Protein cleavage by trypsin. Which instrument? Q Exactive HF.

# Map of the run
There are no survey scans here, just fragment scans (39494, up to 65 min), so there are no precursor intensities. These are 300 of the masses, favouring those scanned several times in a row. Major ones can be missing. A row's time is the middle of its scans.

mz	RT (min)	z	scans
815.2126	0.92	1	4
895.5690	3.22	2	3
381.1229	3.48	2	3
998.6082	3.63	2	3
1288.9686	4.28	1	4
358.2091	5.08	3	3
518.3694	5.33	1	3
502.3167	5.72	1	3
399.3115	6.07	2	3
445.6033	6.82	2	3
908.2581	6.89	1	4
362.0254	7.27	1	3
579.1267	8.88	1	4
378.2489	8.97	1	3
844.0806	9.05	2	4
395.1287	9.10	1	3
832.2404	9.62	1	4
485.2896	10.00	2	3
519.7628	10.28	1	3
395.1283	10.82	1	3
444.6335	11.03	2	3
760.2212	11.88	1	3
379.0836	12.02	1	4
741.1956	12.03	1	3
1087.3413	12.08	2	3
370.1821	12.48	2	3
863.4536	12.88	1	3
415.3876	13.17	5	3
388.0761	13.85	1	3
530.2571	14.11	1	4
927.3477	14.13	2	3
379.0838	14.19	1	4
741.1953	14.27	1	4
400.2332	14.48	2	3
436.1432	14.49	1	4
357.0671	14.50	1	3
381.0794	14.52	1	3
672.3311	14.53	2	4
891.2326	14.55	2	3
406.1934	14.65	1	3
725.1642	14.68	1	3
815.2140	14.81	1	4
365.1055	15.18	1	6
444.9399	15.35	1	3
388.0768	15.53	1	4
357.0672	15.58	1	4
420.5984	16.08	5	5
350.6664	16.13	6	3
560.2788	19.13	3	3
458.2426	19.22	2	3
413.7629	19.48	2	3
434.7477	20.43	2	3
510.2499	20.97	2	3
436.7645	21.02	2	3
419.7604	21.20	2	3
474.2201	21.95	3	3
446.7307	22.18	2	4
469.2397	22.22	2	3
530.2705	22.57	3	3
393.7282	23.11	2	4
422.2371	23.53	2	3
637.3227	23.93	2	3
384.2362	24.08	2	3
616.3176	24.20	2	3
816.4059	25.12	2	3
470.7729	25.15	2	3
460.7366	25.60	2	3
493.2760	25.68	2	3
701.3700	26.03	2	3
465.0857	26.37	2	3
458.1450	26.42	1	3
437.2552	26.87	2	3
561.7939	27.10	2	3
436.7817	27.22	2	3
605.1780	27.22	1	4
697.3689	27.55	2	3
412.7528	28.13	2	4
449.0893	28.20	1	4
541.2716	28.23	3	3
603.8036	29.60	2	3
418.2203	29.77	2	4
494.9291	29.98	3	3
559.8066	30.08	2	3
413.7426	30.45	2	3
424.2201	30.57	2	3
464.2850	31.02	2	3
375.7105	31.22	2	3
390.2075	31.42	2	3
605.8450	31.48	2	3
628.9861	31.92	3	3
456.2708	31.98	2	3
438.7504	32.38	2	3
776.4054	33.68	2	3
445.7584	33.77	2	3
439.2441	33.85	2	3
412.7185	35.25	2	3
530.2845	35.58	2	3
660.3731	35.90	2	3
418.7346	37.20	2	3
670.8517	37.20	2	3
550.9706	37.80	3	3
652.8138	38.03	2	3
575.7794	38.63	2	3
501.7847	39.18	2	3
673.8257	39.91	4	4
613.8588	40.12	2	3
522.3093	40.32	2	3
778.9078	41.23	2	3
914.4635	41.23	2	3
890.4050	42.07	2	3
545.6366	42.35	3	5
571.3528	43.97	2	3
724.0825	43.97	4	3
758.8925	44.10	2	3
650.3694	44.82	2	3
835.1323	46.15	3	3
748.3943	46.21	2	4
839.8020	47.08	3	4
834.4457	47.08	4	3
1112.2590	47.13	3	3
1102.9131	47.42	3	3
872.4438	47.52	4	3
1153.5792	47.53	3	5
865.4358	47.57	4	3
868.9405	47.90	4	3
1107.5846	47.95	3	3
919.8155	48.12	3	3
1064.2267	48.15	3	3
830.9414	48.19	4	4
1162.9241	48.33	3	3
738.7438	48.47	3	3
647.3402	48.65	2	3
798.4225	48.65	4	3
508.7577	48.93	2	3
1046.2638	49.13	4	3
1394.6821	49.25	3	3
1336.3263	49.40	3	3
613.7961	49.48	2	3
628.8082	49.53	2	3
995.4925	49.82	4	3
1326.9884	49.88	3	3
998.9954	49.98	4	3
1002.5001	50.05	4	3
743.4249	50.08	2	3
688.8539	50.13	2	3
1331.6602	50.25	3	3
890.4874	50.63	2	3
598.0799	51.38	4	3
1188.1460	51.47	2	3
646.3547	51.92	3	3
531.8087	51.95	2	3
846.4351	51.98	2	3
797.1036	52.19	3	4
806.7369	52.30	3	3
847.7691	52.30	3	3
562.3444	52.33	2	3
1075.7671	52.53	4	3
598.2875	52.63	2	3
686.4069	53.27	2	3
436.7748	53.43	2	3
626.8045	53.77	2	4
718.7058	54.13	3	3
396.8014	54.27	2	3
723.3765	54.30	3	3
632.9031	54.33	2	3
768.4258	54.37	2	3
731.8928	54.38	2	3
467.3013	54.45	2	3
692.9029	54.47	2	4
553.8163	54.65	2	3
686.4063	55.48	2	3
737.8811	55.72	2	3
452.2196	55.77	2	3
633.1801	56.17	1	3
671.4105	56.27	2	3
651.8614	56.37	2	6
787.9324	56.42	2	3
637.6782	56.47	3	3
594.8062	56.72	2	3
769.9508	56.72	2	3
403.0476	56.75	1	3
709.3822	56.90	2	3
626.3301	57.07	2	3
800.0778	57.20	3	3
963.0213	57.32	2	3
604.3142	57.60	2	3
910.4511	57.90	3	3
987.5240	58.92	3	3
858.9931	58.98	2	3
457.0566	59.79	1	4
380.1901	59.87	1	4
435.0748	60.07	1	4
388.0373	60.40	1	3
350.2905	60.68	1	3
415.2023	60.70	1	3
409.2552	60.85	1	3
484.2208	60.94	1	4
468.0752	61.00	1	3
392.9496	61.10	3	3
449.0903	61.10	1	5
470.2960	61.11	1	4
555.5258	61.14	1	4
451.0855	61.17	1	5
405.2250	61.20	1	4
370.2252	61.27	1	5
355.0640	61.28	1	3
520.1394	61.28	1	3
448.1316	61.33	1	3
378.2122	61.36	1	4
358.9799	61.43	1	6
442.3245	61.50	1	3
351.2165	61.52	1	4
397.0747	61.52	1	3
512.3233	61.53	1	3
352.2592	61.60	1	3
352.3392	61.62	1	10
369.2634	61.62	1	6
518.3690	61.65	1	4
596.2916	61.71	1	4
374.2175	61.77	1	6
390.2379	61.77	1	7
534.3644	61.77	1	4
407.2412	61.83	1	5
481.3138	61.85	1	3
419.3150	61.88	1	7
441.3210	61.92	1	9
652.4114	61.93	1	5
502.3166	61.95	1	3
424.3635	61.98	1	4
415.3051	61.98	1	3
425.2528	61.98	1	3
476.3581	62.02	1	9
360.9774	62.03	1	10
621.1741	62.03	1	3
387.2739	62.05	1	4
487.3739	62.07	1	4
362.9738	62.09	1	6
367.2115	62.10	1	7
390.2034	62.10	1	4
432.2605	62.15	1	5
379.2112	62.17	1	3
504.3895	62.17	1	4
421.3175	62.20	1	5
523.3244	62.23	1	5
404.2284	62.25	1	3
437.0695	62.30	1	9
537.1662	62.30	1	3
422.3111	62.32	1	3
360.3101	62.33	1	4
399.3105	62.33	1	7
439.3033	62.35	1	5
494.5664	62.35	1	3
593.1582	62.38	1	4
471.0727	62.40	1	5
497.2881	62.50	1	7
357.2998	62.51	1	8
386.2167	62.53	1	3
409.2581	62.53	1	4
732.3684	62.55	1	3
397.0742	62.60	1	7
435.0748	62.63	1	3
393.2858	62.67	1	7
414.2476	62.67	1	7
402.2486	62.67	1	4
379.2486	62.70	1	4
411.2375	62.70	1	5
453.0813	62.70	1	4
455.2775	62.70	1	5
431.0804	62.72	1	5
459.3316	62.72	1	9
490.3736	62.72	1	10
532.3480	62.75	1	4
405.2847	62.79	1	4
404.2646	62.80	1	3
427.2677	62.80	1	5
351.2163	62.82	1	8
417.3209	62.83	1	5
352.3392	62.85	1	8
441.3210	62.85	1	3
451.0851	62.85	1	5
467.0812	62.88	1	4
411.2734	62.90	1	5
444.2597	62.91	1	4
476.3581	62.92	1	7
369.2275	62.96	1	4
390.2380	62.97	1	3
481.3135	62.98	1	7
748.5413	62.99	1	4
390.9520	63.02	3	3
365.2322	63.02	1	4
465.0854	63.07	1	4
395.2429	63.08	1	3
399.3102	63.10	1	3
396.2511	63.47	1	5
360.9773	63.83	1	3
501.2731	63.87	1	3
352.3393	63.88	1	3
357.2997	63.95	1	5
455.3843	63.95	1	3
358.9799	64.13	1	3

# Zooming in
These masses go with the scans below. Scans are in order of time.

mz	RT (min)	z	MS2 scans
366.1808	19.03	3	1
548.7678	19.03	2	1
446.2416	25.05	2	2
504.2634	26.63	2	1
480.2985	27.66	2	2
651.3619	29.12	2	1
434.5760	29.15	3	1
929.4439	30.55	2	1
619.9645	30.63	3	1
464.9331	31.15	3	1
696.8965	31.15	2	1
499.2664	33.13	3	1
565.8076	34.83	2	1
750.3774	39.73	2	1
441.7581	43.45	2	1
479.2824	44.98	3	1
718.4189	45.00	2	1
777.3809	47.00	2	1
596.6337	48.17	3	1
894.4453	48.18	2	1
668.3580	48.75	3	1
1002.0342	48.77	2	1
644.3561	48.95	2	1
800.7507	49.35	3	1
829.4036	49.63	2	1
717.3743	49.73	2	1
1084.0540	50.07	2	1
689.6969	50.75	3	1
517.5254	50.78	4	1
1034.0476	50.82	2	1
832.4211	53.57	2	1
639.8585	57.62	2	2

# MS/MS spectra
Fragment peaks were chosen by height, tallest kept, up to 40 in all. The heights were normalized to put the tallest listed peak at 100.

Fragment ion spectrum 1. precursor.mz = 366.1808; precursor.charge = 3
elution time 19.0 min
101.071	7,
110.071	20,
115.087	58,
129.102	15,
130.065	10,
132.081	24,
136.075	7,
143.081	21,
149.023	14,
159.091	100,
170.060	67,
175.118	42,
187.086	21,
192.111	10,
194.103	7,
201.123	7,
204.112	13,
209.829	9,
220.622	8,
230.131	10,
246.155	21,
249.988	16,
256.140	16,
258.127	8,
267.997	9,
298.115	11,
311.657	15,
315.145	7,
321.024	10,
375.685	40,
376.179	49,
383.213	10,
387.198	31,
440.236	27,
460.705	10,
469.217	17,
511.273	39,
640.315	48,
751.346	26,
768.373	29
Ions assigned:
y1: 175.118
y2: 246.155
y3: 383.213
y3++: 192.111
y4: 440.236
y4++: 220.622
y5: 511.273
y5++: 256.140
y6: 640.315
y7: 768.373
b2: 143.081
y6-H2O++: 311.657
y7-NH3: 751.346
y7-H2O++: 375.685
y7-NH3++: 376.179
y8-NH3++: 469.217
a2: 115.087
internal WQ: 315.145
Imm-Q: 101.071
Imm-H: 110.071
Imm-W: 159.091
Candidate: AAWQEAGHAR
Match confidence: 99%

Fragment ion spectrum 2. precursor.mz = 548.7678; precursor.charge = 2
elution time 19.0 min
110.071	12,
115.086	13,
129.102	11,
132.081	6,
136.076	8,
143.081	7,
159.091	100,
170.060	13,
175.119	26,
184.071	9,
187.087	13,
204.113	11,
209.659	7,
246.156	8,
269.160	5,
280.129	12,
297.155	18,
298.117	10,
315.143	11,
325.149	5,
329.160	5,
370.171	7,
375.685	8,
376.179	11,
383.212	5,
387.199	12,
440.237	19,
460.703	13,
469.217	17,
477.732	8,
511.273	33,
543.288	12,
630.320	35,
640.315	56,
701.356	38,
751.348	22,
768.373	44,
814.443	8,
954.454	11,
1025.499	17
Same neutral mass as scan 1, in a different charge state and at about the same time. Recurring here: scan 1's b2, y1, y2, y3, y4, y5, y6 and y7.
Ions assigned:
y1: 175.119
y2: 246.156
y3: 383.212
y4: 440.237
y5: 511.273
y6: 640.315
y7: 768.373
y8: 954.454
y8++: 477.732
y9: 1025.499
b2: 143.081
b3: 329.160
y7-NH3: 751.348
y7-H2O++: 375.685
y7-NH3++: 376.179
y8-NH3++: 469.217
a2: 115.086
internal WQ: 315.143
Imm-H: 110.071
Imm-W: 159.091
Candidate: AAWQEAGHAR
Match confidence: 99%

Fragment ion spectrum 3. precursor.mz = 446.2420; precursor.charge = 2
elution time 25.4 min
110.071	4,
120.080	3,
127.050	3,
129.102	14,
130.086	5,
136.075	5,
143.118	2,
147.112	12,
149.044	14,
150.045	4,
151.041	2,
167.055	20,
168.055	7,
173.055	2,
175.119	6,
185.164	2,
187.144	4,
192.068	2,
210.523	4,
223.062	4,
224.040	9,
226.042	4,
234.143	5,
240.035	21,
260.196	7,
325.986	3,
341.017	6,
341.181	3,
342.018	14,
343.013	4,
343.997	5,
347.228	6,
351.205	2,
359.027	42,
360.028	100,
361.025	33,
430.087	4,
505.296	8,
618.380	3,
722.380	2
Ions assigned:
y1: 147.112
y2: 234.143
y3: 347.228
y5: 505.296
y6: 618.380
b2: 173.055
y1-H2O: 129.102
y1-NH3: 130.086
Candidate: GDTLSAISK
Match confidence: 90%

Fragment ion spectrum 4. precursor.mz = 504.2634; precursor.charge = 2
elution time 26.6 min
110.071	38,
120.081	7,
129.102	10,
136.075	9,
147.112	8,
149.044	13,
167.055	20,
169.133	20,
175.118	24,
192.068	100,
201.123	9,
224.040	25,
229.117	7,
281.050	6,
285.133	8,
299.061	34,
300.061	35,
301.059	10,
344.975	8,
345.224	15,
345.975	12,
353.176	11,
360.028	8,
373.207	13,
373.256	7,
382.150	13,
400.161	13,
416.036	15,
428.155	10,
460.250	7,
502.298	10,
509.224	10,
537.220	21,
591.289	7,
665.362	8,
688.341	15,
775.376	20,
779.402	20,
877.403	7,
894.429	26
Ions assigned:
y1: 175.118
y3: 373.256
y4: 502.298
y5: 665.362
y6: 779.402
y7: 894.429
b2: 229.117
y7-NH3: 877.403
a2: 201.123
Imm-Y: 136.075
Candidate: IDNYEVVR
Match confidence: 99%
Looks chimeric with: HFDHPVSPMDVAR (3+), giving b2 285.133, y3 345.224, b3 400.161, y4 460.250, b4 537.220, y5 591.289, y6 688.341, y7 775.376

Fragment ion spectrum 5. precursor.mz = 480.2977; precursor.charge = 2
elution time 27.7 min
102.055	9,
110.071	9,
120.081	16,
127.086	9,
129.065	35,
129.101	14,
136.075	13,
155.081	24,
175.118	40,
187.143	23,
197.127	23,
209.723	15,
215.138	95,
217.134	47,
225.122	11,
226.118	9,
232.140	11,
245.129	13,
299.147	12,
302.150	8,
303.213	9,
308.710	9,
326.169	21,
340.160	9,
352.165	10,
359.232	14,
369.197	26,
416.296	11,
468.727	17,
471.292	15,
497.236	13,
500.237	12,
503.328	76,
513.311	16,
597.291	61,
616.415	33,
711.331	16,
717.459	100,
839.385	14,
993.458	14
Ions assigned:
y1: 175.118
y2: 303.213
y3: 416.296
y4: 503.328
y5: 616.415
y5++: 308.710
y6: 717.459
y6++: 359.232
b2-H2O: 225.122
b3-H2O: 326.169
a1: 102.055
a2: 215.138
parent-H2O++: 471.292
Candidate: EITLSIKR
Match confidence: 98%

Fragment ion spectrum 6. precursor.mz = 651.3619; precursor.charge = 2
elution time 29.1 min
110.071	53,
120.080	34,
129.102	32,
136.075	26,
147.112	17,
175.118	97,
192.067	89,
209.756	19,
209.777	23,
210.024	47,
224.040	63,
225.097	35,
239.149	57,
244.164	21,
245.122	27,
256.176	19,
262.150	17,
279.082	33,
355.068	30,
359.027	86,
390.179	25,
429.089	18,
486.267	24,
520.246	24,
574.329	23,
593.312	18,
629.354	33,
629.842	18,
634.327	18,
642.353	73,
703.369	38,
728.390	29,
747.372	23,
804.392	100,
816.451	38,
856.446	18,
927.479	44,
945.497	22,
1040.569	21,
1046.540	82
Ions assigned:
y1: 175.118
y2: 262.150
y5: 574.329
y6: 703.369
y7: 816.451
y8: 945.497
y9: 1046.540
b2: 256.176
b4: 486.267
b6: 728.390
b7: 856.446
b8: 927.479
b9: 1040.569
y2-NH3: 245.122
y10-NH3++: 593.312
b2-NH3: 239.149
parent-H2O++: 642.353
Candidate: VRTEIEQALSR
Match confidence: 99%

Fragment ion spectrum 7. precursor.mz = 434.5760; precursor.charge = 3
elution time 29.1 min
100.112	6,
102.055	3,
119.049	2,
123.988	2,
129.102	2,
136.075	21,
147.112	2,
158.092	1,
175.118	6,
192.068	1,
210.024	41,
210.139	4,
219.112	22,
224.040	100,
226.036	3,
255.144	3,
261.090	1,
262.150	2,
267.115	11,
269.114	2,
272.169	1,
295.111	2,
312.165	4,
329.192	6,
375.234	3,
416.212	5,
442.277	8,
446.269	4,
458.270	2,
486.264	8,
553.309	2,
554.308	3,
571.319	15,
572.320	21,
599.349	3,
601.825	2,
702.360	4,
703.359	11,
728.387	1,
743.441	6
The same neutral mass as scan 6, at another charge and at about the same time. Recurring here: scan 6's b4, b6, y1 and y2.
Ions assigned:
y1: 175.118
y2: 262.150
y3: 375.234
y4: 446.269
y10++: 601.825
b4: 486.264
b5: 599.349
b6: 728.387
y1-NH3: 158.092
a4: 458.270
Imm-E: 102.055
Candidate: VRTEIEQALSR
Match confidence: 90%

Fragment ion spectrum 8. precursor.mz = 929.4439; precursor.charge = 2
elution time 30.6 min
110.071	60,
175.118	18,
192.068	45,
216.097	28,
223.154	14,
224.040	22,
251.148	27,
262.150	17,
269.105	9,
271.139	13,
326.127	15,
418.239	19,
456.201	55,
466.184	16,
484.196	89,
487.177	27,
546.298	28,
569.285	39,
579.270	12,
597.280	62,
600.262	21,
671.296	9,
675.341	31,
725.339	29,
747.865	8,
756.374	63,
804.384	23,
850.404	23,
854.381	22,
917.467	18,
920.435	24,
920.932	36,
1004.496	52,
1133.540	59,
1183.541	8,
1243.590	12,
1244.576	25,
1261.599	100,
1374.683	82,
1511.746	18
Ions assigned:
y1: 175.118
y2: 262.150
y4: 418.239
y5: 546.298
y6: 675.341
y7: 804.384
y8: 917.467
y9: 1004.496
y10: 1133.540
y11: 1261.599
y12: 1374.683
y13: 1511.746
y13++: 756.374
y15++: 850.404
b3: 216.097
b5: 484.196
b6: 597.280
b7: 725.339
b8: 854.381
b11: 1183.541
y11-H2O: 1243.590
y11-NH3: 1244.576
y13-NH3++: 747.865
b5-H2O: 466.184
b6-H2O: 579.270
a5: 456.201
a6: 569.285
parent-H2O++: 920.435
parent-NH3++: 920.932
internal HL-CO: 223.154
internal HL: 251.148
internal MH: 269.105
internal GMH: 326.127
Imm-H: 110.071
Candidate: SAGMHLQESLEEQGVSR
Match confidence: 99%

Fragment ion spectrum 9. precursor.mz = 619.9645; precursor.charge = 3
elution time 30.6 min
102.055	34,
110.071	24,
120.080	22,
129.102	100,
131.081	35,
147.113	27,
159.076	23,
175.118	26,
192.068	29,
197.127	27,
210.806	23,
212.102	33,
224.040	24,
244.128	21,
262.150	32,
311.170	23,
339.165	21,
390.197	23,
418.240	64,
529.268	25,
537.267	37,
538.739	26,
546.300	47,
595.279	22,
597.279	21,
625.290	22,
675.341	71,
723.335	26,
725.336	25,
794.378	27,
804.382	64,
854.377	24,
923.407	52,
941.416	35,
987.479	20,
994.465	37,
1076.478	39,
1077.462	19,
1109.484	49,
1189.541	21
The same neutral mass as scan 8, at another charge and at about the same time. Recurring here: that scan's b7, b8, y1, y2, y4, y5, y6 and y7.
Ions assigned:
y1: 175.118
y2: 262.150
y4: 418.240
y5: 546.300
y6: 675.341
y7: 804.382
b2: 159.076
b6: 597.279
b7: 725.336
b8: 854.377
b9: 941.416
y5-NH3: 529.268
y9-NH3: 987.479
b9-H2O: 923.407
a2: 131.081
internal GVS: 244.128
Imm-E: 102.055
Imm-H: 110.071
Candidate: SAGMHLQESLEEQGVSR
Match confidence: 99%

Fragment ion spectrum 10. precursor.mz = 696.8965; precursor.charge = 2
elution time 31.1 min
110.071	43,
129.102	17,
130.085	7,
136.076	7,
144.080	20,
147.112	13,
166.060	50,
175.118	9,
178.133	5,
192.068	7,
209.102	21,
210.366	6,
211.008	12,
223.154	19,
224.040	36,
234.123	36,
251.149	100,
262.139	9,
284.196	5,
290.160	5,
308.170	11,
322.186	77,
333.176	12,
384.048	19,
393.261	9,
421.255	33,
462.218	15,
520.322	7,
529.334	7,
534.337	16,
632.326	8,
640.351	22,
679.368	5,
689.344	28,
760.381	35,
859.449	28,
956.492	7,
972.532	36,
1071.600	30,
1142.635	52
Ions assigned:
y1: 147.112
y2: 262.139
y3: 333.176
y4: 462.218
y6: 632.326
y7: 689.344
y8: 760.381
y9: 859.449
y10: 972.532
y11: 1071.600
y12: 1142.635
y13++: 640.351
b2: 251.149
b3: 322.186
b4: 421.255
b5: 534.337
y1-H2O: 129.102
y1-NH3: 130.085
a2: 223.154
a4: 393.261
internal HA: 209.102
internal AVL: 284.196
internal HAV: 308.170
Imm-H: 110.071
Candidate: IHAVLVAGGIEADK
Match confidence: 99%

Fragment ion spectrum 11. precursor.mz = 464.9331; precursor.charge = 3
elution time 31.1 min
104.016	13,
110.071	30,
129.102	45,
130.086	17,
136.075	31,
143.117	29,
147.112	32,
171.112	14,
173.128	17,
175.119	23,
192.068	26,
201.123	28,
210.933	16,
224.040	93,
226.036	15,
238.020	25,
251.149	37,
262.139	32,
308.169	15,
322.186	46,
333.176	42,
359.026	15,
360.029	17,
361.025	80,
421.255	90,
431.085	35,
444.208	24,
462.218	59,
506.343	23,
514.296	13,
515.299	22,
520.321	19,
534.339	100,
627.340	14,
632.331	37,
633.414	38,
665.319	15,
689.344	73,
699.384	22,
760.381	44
The same neutral mass as scan 10, in a different charge state and at about the same time. Recurring here: that scan's b4, b5, y1, y2, y3, y4, y7 and y8.
Ions assigned:
y1: 147.112
y2: 262.139
y3: 333.176
y4: 462.218
y7: 689.344
y8: 760.381
b2: 251.149
b3: 322.186
b4: 421.255
b5: 534.339
y1-H2O: 129.102
y1-NH3: 130.086
y4-H2O: 444.208
a5: 506.343
internal AV-CO: 143.117
internal AV: 171.112
internal HAV: 308.169
Imm-H: 110.071
Candidate: IHAVLVAGGIEADK
Match confidence: 99%

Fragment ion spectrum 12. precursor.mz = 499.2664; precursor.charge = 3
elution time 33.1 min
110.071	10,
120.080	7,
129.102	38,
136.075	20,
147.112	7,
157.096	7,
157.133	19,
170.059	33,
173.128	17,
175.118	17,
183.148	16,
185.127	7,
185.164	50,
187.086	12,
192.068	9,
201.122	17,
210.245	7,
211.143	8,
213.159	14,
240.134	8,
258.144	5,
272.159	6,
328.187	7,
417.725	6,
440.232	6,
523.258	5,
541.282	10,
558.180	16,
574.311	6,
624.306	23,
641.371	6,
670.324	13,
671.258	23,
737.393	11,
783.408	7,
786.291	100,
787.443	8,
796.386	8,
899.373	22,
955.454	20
Ions assigned:
y1: 175.118
y4: 440.232
y5: 541.282
y6: 670.324
y7: 783.408
y9: 955.454
b2: 157.096
b3: 258.144
b3-H2O: 240.134
a2: 129.102
internal TVA: 272.159
Imm-H: 110.071
Candidate: GVTVAIGDIETGHAR
Match confidence: 99%

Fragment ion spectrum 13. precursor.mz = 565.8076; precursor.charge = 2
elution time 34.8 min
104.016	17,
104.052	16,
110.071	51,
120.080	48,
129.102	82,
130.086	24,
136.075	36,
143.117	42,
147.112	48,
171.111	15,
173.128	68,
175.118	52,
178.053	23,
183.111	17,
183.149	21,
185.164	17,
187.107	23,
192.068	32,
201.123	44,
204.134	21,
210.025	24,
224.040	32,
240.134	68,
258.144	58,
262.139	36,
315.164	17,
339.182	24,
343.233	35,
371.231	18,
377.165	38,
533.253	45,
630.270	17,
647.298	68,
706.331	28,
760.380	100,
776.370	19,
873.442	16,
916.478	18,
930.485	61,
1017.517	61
Ions assigned:
y1: 147.112
y2: 262.139
y3: 377.165
y5: 533.253
y6: 647.298
y7: 760.380
y9: 930.485
y10: 1017.517
b2: 201.123
b3: 258.144
b4: 371.231
y1-H2O: 129.102
y1-NH3: 130.086
y6-NH3: 630.270
b2-H2O: 183.111
b3-H2O: 240.134
a2: 173.128
a4: 343.233
internal GI-CO: 143.117
internal GI: 171.111
Candidate: LSGILNGVDDK
Match confidence: 99%

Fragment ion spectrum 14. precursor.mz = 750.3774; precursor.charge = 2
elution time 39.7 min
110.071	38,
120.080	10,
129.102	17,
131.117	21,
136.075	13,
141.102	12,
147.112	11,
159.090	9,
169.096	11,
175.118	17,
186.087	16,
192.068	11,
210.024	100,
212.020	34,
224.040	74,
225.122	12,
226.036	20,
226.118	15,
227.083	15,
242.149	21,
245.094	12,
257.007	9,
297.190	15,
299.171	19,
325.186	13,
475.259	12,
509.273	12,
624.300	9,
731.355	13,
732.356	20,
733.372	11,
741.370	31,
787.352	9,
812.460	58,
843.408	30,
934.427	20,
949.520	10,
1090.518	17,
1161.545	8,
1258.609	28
Ions assigned:
y1: 147.112
y4: 509.273
y5: 624.300
y6: 787.352
y7: 934.427
y9: 1090.518
y10: 1161.545
y11: 1258.609
b2: 242.149
y1-H2O: 129.102
b2-NH3: 225.122
parent-H2O++: 741.370
internal PAG: 226.118
internal PAGV: 325.186
Imm-F: 120.080
Imm-Y: 136.075
Candidate: IQPAGVFYDYQAK
Match confidence: 99%

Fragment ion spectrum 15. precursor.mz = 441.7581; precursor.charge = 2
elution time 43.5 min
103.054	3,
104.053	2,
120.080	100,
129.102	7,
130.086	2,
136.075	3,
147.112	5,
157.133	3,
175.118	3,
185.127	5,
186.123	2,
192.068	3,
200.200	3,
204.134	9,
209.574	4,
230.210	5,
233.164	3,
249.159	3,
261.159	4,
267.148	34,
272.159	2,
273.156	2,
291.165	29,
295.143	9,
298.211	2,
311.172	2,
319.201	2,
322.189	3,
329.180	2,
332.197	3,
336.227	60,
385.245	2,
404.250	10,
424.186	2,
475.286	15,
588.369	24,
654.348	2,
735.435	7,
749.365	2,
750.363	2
Ions assigned:
y1: 147.112
y2: 204.134
y3: 291.165
y4: 404.250
y5: 475.286
y6: 588.369
y7: 735.435
b2: 295.143
y1-H2O: 129.102
y1-NH3: 130.086
y2-H2O: 186.123
y3-H2O: 273.156
a2: 267.148
internal LA-CO: 157.133
internal LA: 185.127
internal FL-CO: 233.164
internal FL: 261.159
internal AIS: 272.159
internal LAI: 298.211
internal AISG: 329.180
internal FLA: 332.197
internal LAIS: 385.245
Imm-F: 120.080
Candidate: FFLAISGK
Match confidence: 99%

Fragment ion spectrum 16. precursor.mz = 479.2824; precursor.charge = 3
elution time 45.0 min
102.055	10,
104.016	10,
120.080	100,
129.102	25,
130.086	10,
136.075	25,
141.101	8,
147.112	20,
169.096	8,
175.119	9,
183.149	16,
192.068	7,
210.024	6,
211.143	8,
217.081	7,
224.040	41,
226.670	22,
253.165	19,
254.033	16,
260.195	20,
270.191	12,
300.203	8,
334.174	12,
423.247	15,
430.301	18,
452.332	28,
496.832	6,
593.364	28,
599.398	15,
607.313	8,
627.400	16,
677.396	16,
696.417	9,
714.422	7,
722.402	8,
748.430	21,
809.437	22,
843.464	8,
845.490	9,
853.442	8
Ions assigned:
y1: 147.112
y2: 260.195
y4: 430.301
y5: 593.364
y6: 722.402
y7: 809.437
b2: 270.191
b5: 627.400
b6: 714.422
b7: 843.464
y1-H2O: 129.102
y1-NH3: 130.086
b2-NH3: 253.165
b3-H2O++: 175.119
b6-H2O: 696.417
a5: 599.398
internal PI-CO: 183.149
internal PI: 211.143
internal SE: 217.081
internal YGL: 334.174
Imm-E: 102.055
Imm-F: 120.080
Imm-Y: 136.075
Candidate: LRPIFSEYGLLK
Match confidence: 99%

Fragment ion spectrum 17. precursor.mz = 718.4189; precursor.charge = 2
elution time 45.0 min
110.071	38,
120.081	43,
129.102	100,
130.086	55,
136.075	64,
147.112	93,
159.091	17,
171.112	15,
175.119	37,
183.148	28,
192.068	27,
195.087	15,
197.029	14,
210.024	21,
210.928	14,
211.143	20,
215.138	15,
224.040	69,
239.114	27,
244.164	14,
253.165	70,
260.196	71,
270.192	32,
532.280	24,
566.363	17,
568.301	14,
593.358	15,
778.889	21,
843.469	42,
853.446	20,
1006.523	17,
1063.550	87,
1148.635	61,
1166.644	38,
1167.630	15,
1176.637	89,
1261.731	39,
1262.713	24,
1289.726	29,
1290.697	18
Same neutral mass as scan 16, in a different charge state and at about the same time. Shared peaks include that scan's b2, b7, y1, y2 and y5.
Ions assigned:
y1: 147.112
y2: 260.196
y5: 593.358
y10: 1166.644
b2: 270.192
b7: 843.469
b8: 1006.523
b9: 1063.550
b9++: 532.280
b10: 1176.637
b11: 1289.726
y1-H2O: 129.102
y1-NH3: 130.086
y10-H2O: 1148.635
b2-NH3: 253.165
a11: 1261.731
internal GL: 171.112
internal PI-CO: 183.148
internal PI: 211.143
Imm-F: 120.081
Imm-Y: 136.075
Candidate: LRPIFSEYGLLK
Match confidence: 99%

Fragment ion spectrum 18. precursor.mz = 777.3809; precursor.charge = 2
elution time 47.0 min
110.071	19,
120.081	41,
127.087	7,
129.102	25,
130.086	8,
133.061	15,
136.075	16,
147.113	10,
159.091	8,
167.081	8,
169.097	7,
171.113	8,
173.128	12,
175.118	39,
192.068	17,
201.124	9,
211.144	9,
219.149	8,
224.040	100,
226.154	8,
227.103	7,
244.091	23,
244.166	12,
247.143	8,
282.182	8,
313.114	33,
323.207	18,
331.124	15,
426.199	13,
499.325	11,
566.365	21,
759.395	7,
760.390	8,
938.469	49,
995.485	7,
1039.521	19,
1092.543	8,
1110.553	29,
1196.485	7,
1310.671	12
Ions assigned:
y1: 175.118
y7: 938.469
y8: 1039.521
y9: 1110.553
y11: 1310.671
b2: 244.091
b3: 331.124
y9-H2O: 1092.543
b3-H2O: 313.114
b4-H2O: 426.199
internal SL-CO: 173.128
internal SL: 201.124
Imm-F: 120.081
Imm-Y: 136.075
Candidate: DQSLATPYLQFDR
Match confidence: 99%

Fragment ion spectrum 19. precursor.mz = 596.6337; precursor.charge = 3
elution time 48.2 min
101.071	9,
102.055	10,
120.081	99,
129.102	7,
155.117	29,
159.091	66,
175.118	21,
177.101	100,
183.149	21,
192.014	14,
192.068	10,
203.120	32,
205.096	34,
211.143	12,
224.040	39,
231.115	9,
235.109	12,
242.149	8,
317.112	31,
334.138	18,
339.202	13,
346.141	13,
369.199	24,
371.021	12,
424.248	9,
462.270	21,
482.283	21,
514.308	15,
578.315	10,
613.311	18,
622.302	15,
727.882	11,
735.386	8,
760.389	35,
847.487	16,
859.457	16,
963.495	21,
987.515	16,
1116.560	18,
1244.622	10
Ions assigned:
y1: 175.118
y3: 369.199
y4: 482.283
y6: 760.389
y7: 859.457
y8: 987.515
y9: 1116.560
y10: 1244.622
y12++: 727.882
b2: 205.096
b3: 334.138
a2: 177.101
internal PL-CO: 183.149
internal PL: 211.143
internal LQ: 242.149
internal PLQ: 339.202
Imm-Q: 101.071
Imm-E: 102.055
Imm-F: 120.081
Candidate: GFEPLQEQVFMLGHR
Match confidence: 99%

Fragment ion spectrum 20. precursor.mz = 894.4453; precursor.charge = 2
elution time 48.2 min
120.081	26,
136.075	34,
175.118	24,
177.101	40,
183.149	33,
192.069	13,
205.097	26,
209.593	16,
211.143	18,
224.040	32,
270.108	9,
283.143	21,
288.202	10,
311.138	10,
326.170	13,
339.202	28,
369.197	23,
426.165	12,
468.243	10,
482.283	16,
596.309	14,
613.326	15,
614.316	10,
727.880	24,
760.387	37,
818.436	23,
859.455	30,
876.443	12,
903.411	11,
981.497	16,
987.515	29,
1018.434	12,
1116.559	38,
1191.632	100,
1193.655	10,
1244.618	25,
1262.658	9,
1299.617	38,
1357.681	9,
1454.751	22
The same neutral mass as scan 19, in a different charge state and at about the same time. Shared peaks include scan 19's y3, y4, y6, y7, y8, y9, y10 and y12++.
Ions assigned:
y1: 175.118
y3: 369.197
y4: 482.283
y5: 613.326
y6: 760.387
y7: 859.455
y8: 987.515
y9: 1116.559
y10: 1244.618
y11: 1357.681
y12: 1454.751
y12++: 727.880
b2: 205.097
a2: 177.101
internal PL-CO: 183.149
internal PL: 211.143
internal PLQ: 339.202
internal EPLQ: 468.243
Imm-F: 120.081
Candidate: GFEPLQEQVFMLGHR
Match confidence: 99%

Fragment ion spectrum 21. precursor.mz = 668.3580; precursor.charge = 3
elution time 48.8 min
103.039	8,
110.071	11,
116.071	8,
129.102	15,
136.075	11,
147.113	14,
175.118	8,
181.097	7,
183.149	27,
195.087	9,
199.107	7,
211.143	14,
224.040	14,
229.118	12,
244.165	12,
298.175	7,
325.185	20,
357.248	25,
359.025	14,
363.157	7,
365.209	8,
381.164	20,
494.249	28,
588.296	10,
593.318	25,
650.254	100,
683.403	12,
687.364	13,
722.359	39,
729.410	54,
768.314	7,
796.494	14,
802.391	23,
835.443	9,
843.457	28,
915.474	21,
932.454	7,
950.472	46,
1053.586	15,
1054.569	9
Ions assigned:
y1: 147.113
y3: 357.248
y7: 729.410
y7++: 365.209
y8: 843.457
y10: 1053.586
b2: 195.087
b3: 381.164
b4: 494.249
b5: 593.318
b6: 722.359
b7: 835.443
b8: 950.472
y1-H2O: 129.102
b3-H2O: 363.157
b8-H2O: 932.454
internal TP-H2O: 181.097
internal PL-CO: 183.149
internal TP: 199.107
internal PL: 211.143
internal VE: 229.118
internal PLN: 325.185
Imm-H: 110.071
Candidate: HGWIVEIDPLNPSSTPIK
Match confidence: 99%

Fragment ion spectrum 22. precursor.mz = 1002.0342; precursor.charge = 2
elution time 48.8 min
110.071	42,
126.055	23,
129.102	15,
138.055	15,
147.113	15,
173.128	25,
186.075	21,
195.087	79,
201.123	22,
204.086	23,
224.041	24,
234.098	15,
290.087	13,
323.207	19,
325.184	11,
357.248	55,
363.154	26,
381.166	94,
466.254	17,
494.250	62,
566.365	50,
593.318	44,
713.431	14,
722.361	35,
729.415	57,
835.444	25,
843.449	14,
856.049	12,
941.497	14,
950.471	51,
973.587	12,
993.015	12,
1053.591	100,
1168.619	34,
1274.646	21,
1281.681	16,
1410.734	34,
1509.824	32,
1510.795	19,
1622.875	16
Same neutral mass as scan 21, at another charge and at about the same time. The peaks in common include that scan's b6, b7, b8, y1, y3, y7, y8 and y10.
Ions assigned:
y1: 147.113
y3: 357.248
y7: 729.415
y8: 843.449
y10: 1053.591
y11: 1168.619
y13: 1410.734
y14: 1509.824
b2: 195.087
b3: 381.166
b4: 494.250
b5: 593.318
b6: 722.361
b7: 835.444
b8: 950.471
b11: 1274.646
y1-H2O: 129.102
b3-H2O: 363.154
a4: 466.254
internal PLN: 325.184
Imm-H: 110.071
Candidate: HGWIVEIDPLNPSSTPIK
Match confidence: 99%

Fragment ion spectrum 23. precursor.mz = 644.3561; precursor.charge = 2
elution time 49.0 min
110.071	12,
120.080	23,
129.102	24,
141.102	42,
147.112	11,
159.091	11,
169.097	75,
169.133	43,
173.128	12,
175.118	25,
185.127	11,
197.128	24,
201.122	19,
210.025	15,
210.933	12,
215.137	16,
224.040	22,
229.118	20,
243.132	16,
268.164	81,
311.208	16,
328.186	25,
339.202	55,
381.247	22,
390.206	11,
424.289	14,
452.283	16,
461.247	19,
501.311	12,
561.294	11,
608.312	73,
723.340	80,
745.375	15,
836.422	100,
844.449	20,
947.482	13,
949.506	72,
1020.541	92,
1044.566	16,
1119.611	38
Ions assigned:
y1: 175.118
y4: 390.206
y5: 461.247
y6: 608.312
y7: 723.340
y8: 836.422
y9: 949.506
y10: 1020.541
y11: 1119.611
b2: 169.097
b3: 268.164
b4: 339.202
b5: 452.283
a2: 141.102
a4: 311.208
a5: 424.289
internal PV-CO: 169.133
internal AL: 185.127
internal PV: 197.128
internal LD-CO: 201.122
internal LD: 229.118
internal PVAL: 381.247
Imm-F: 120.080
Candidate: APVALLDFAASGR
Match confidence: 99%

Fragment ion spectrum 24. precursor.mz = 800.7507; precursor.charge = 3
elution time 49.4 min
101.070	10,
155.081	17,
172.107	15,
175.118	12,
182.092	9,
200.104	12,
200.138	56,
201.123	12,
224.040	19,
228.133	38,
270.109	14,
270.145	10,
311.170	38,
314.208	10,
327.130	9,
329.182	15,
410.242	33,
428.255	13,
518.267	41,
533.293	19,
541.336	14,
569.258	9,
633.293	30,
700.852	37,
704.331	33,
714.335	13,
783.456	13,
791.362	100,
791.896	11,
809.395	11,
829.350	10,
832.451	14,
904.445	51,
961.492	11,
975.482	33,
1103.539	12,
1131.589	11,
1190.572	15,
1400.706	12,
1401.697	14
Ions assigned:
y1: 175.118
y4: 518.267
y5: 633.293
y6: 704.331
y7: 791.362
y8: 904.445
y9: 975.482
y10: 1103.539
y11: 1190.572
y16++: 809.395
b2: 228.133
b3: 329.182
b5: 541.336
b7: 783.456
b3-H2O: 311.170
b4-H2O: 410.242
a2: 200.138
internal QA-CO: 172.107
internal QA: 200.104
internal TV: 201.123
internal PAT: 270.145
internal ITV: 314.208
Imm-Q: 101.070
Candidate: NITVLLEPATSASQALSADSQQR
Match confidence: 99%

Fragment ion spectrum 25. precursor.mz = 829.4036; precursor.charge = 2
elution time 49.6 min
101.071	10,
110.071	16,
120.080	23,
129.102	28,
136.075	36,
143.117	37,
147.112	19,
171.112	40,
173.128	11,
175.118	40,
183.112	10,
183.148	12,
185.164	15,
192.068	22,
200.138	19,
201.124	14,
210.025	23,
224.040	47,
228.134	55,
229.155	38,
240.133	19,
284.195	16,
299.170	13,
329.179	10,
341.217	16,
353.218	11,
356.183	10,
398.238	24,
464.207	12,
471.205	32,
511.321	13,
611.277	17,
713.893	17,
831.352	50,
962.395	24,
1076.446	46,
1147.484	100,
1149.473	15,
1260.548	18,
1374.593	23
Ions assigned:
y1: 175.118
y4: 464.207
y5: 611.277
y7: 831.352
y8: 962.395
y9: 1076.446
y10: 1147.484
y11: 1260.548
y12: 1374.593
b2: 171.112
b3: 284.195
b4: 398.238
b5: 511.321
a2: 143.117
internal LN-CO: 200.138
internal LN: 228.134
internal NIA: 299.170
internal LNI: 341.217
Imm-F: 120.080
Imm-Y: 136.075
Candidate: AVLNIANMGYFSSDR
Match confidence: 99%

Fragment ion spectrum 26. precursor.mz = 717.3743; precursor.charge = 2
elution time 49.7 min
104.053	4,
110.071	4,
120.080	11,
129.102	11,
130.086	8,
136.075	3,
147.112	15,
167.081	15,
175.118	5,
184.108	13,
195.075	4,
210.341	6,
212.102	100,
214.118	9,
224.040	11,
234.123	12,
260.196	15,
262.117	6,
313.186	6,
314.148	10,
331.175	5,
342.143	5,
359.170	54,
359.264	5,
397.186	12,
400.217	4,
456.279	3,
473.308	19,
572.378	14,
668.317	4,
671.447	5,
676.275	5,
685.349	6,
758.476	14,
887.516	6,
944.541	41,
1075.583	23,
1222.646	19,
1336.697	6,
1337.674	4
Ions assigned:
y1: 147.112
y2: 260.196
y3: 359.264
y4: 473.308
y5: 572.378
y6: 671.447
y7: 758.476
y8: 887.516
y9: 944.541
y10: 1075.583
y11: 1222.646
y12: 1336.697
b2: 212.102
b3: 359.170
b6: 676.275
y1-H2O: 129.102
y1-NH3: 130.086
y4-NH3: 456.279
b2-NH3: 195.075
b3-NH3: 342.143
a2: 184.108
a3: 331.175
internal VN: 214.118
internal NF-CO: 234.123
internal NF: 262.117
internal VVN: 313.186
internal SVVN: 400.217
Imm-M: 104.053
Imm-F: 120.080
Candidate: PNFMGESVVNVLK
Match confidence: 99%

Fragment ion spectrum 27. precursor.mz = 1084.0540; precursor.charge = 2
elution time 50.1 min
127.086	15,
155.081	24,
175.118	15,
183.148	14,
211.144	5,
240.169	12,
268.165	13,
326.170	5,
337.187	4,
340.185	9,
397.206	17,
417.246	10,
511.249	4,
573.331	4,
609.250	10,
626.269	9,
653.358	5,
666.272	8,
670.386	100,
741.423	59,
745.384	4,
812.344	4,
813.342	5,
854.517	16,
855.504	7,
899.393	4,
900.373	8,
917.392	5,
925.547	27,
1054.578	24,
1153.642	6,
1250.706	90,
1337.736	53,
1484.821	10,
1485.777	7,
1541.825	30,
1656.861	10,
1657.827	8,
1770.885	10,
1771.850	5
Ions assigned:
y1: 175.118
y3: 417.246
y5: 573.331
y6: 670.386
y7: 741.423
y8: 854.517
y9: 925.547
y10: 1054.578
y11: 1153.642
y12: 1250.706
y13: 1337.736
y14: 1484.821
y15: 1541.825
y16: 1656.861
y17: 1770.885
b2: 155.081
b3: 268.165
b4: 397.206
b5: 511.249
b6: 626.269
b9: 917.392
y6-NH3: 653.358
b6-NH3: 609.250
b7-NH3: 666.272
b8-H2O: 812.344
b8-NH3: 813.342
b9-H2O: 899.393
b9-NH3: 900.373
a2: 127.086
a3: 240.169
internal PI-CO: 183.148
internal PI: 211.144
internal PVE: 326.170
internal PIE: 340.185
Candidate: GPIENDGFSPVEAIAPGVIER
Match confidence: 99%

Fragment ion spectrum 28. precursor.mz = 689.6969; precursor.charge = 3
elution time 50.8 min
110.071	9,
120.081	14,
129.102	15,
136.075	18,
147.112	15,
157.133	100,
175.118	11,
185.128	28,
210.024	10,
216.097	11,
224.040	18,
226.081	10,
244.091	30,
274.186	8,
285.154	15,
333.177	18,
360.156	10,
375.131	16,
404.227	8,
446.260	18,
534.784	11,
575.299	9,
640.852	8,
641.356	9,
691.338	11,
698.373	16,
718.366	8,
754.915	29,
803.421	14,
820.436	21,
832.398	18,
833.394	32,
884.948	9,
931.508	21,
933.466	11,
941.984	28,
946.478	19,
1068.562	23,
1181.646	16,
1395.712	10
Ions assigned:
y1: 147.112
y3: 333.177
y4: 446.260
y5: 575.299
y7: 803.421
y8: 931.508
y9: 1068.562
y9++: 534.784
y10: 1181.646
y11++: 640.852
y12++: 698.373
y13++: 754.915
y14++: 820.436
y15++: 884.948
y16++: 941.984
b2: 185.128
y1-H2O: 129.102
y16-NH3++: 933.466
a2: 157.133
internal NE-CO: 216.097
internal NE-H2O: 226.081
internal NE: 244.091
internal MLD: 360.156
internal NEM: 375.131
Imm-H: 110.071
y11++ M+1: 641.356
Candidate: ALNEMLDVLHKDIELGEK
Match confidence: 99%

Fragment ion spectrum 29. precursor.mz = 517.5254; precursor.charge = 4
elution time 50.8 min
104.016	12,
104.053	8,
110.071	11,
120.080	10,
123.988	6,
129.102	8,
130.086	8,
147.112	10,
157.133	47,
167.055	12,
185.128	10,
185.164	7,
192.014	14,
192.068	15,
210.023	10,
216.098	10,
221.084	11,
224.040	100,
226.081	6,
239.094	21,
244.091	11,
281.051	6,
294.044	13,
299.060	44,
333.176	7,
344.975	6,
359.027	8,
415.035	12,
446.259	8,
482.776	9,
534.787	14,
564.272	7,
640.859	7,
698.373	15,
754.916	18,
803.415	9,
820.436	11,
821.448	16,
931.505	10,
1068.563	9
Same neutral mass as scan 28, at another charge and at about the same time. The peaks in common include scan 28's y7, y8, y9, y9++, y11++, y12++, y13++ and y14++.
Ions assigned:
y1: 147.112
y3: 333.176
y4: 446.259
y7: 803.415
y8: 931.505
y9: 1068.563
y9++: 534.787
y11++: 640.859
y12++: 698.373
y13++: 754.916
y14++: 820.436
b2: 185.128
y1-H2O: 129.102
y1-NH3: 130.086
a2: 157.133
Imm-M: 104.053
Imm-H: 110.071
Candidate: ALNEMLDVLHKDIELGEK
Match confidence: 99%

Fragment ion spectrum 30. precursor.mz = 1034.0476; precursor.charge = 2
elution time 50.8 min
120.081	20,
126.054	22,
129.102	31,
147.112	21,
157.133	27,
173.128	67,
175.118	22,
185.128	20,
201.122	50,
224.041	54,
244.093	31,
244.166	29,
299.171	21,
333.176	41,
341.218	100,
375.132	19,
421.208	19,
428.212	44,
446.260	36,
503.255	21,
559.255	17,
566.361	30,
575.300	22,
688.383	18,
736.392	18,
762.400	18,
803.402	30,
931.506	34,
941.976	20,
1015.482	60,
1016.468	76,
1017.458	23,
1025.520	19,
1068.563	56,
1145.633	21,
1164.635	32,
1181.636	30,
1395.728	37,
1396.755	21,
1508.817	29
Same neutral mass as scan 29, at another charge and at about the same time. The peaks in common include that scan's b2, y1, y3, y4, y7, y8 and y9.
Ions assigned:
y1: 147.112
y3: 333.176
y4: 446.260
y5: 575.300
y6: 688.383
y7: 803.402
y8: 931.506
y9: 1068.563
y10: 1181.636
y12: 1395.728
y13: 1508.817
y16++: 941.976
b2: 185.128
b3: 299.171
b4: 428.212
b5: 559.255
y1-H2O: 129.102
y10-NH3: 1164.635
a2: 157.133
parent-NH3++: 1025.520
internal NE: 244.093
internal NEM: 375.132
Candidate: ALNEMLDVLHKDIELGEK
Match confidence: 99%

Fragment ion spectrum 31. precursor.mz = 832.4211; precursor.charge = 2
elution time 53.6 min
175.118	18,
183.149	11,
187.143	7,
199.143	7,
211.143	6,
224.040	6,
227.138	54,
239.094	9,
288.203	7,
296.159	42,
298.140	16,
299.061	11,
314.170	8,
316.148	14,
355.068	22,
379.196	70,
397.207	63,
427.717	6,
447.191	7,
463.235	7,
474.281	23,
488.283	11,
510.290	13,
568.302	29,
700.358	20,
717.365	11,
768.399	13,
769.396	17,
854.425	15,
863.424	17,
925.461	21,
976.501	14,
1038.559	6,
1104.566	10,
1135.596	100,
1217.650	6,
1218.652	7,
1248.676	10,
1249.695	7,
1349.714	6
Ions assigned:
y1: 175.118
y2: 288.203
y4: 488.283
y6: 700.358
y7: 863.424
y8: 976.501
y9: 1104.566
y10: 1217.650
b3: 316.148
b4: 447.191
b3-H2O: 298.140
y10 M+1: 1218.652
Candidate: DSLMLQLYPDAELR
Match confidence: 99%

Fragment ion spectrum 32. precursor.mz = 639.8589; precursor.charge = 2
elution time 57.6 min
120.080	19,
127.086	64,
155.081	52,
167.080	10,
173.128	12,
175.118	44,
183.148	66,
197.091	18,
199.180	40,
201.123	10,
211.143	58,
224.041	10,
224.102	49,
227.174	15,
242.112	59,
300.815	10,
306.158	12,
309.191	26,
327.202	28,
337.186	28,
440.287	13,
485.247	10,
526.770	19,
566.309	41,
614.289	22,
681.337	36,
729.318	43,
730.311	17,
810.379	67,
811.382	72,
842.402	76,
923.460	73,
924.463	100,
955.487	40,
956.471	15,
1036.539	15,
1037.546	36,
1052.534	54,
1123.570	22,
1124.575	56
Ions assigned:
y1: 175.118
y3: 485.247
y4: 614.289
y5: 729.318
y6: 842.402
y7: 955.487
y8: 1052.534
y8++: 526.770
b2: 227.174
a2: 199.180
Imm-F: 120.080
Candidate: LLPLIDEFYR
Match confidence: 99%
Looks chimeric with: GPSLLEDFIMR (2+), giving b2 155.081, b3 242.112, y2 306.158, y4 566.309, y5 681.337, y6 810.379, y7 923.460, y8 1036.539, y9 1123.570

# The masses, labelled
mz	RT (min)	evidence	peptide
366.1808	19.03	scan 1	AAWQEAGHAR
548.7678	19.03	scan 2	AAWQEAGHAR
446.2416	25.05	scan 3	GDTLSAISK
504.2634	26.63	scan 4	IDNYEVVR
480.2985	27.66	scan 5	EITLSIKR
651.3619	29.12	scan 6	VRTEIEQALSR
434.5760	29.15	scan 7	VRTEIEQALSR
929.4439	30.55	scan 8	SAGMHLQESLEEQGVSR
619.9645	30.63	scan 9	SAGMHLQESLEEQGVSR
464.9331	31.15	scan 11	IHAVLVAGGIEADK
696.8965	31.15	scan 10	IHAVLVAGGIEADK
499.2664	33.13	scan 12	GVTVAIGDIETGHAR
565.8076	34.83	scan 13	LSGILNGVDDK
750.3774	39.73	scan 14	IQPAGVFYDYQAK
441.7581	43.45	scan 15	FFLAISGK
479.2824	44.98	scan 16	LRPIFSEYGLLK
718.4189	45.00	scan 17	LRPIFSEYGLLK
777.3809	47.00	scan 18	DQSLATPYLQFDR
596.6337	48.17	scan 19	GFEPLQEQVFMLGHR
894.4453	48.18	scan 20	GFEPLQEQVFMLGHR
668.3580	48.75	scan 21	HGWIVEIDPLNPSSTPIK
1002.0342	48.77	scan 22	HGWIVEIDPLNPSSTPIK
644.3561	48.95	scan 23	APVALLDFAASGR
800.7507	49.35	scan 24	NITVLLEPATSASQALSADSQQR
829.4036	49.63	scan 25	AVLNIANMGYFSSDR
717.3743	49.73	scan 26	PNFMGESVVNVLK
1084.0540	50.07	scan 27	GPIENDGFSPVEAIAPGVIER
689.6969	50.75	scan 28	ALNEMLDVLHKDIELGEK
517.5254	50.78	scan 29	ALNEMLDVLHKDIELGEK
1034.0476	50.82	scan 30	ALNEMLDVLHKDIELGEK
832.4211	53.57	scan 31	DSLMLQLYPDAELR
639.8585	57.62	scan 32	LLPLIDEFYR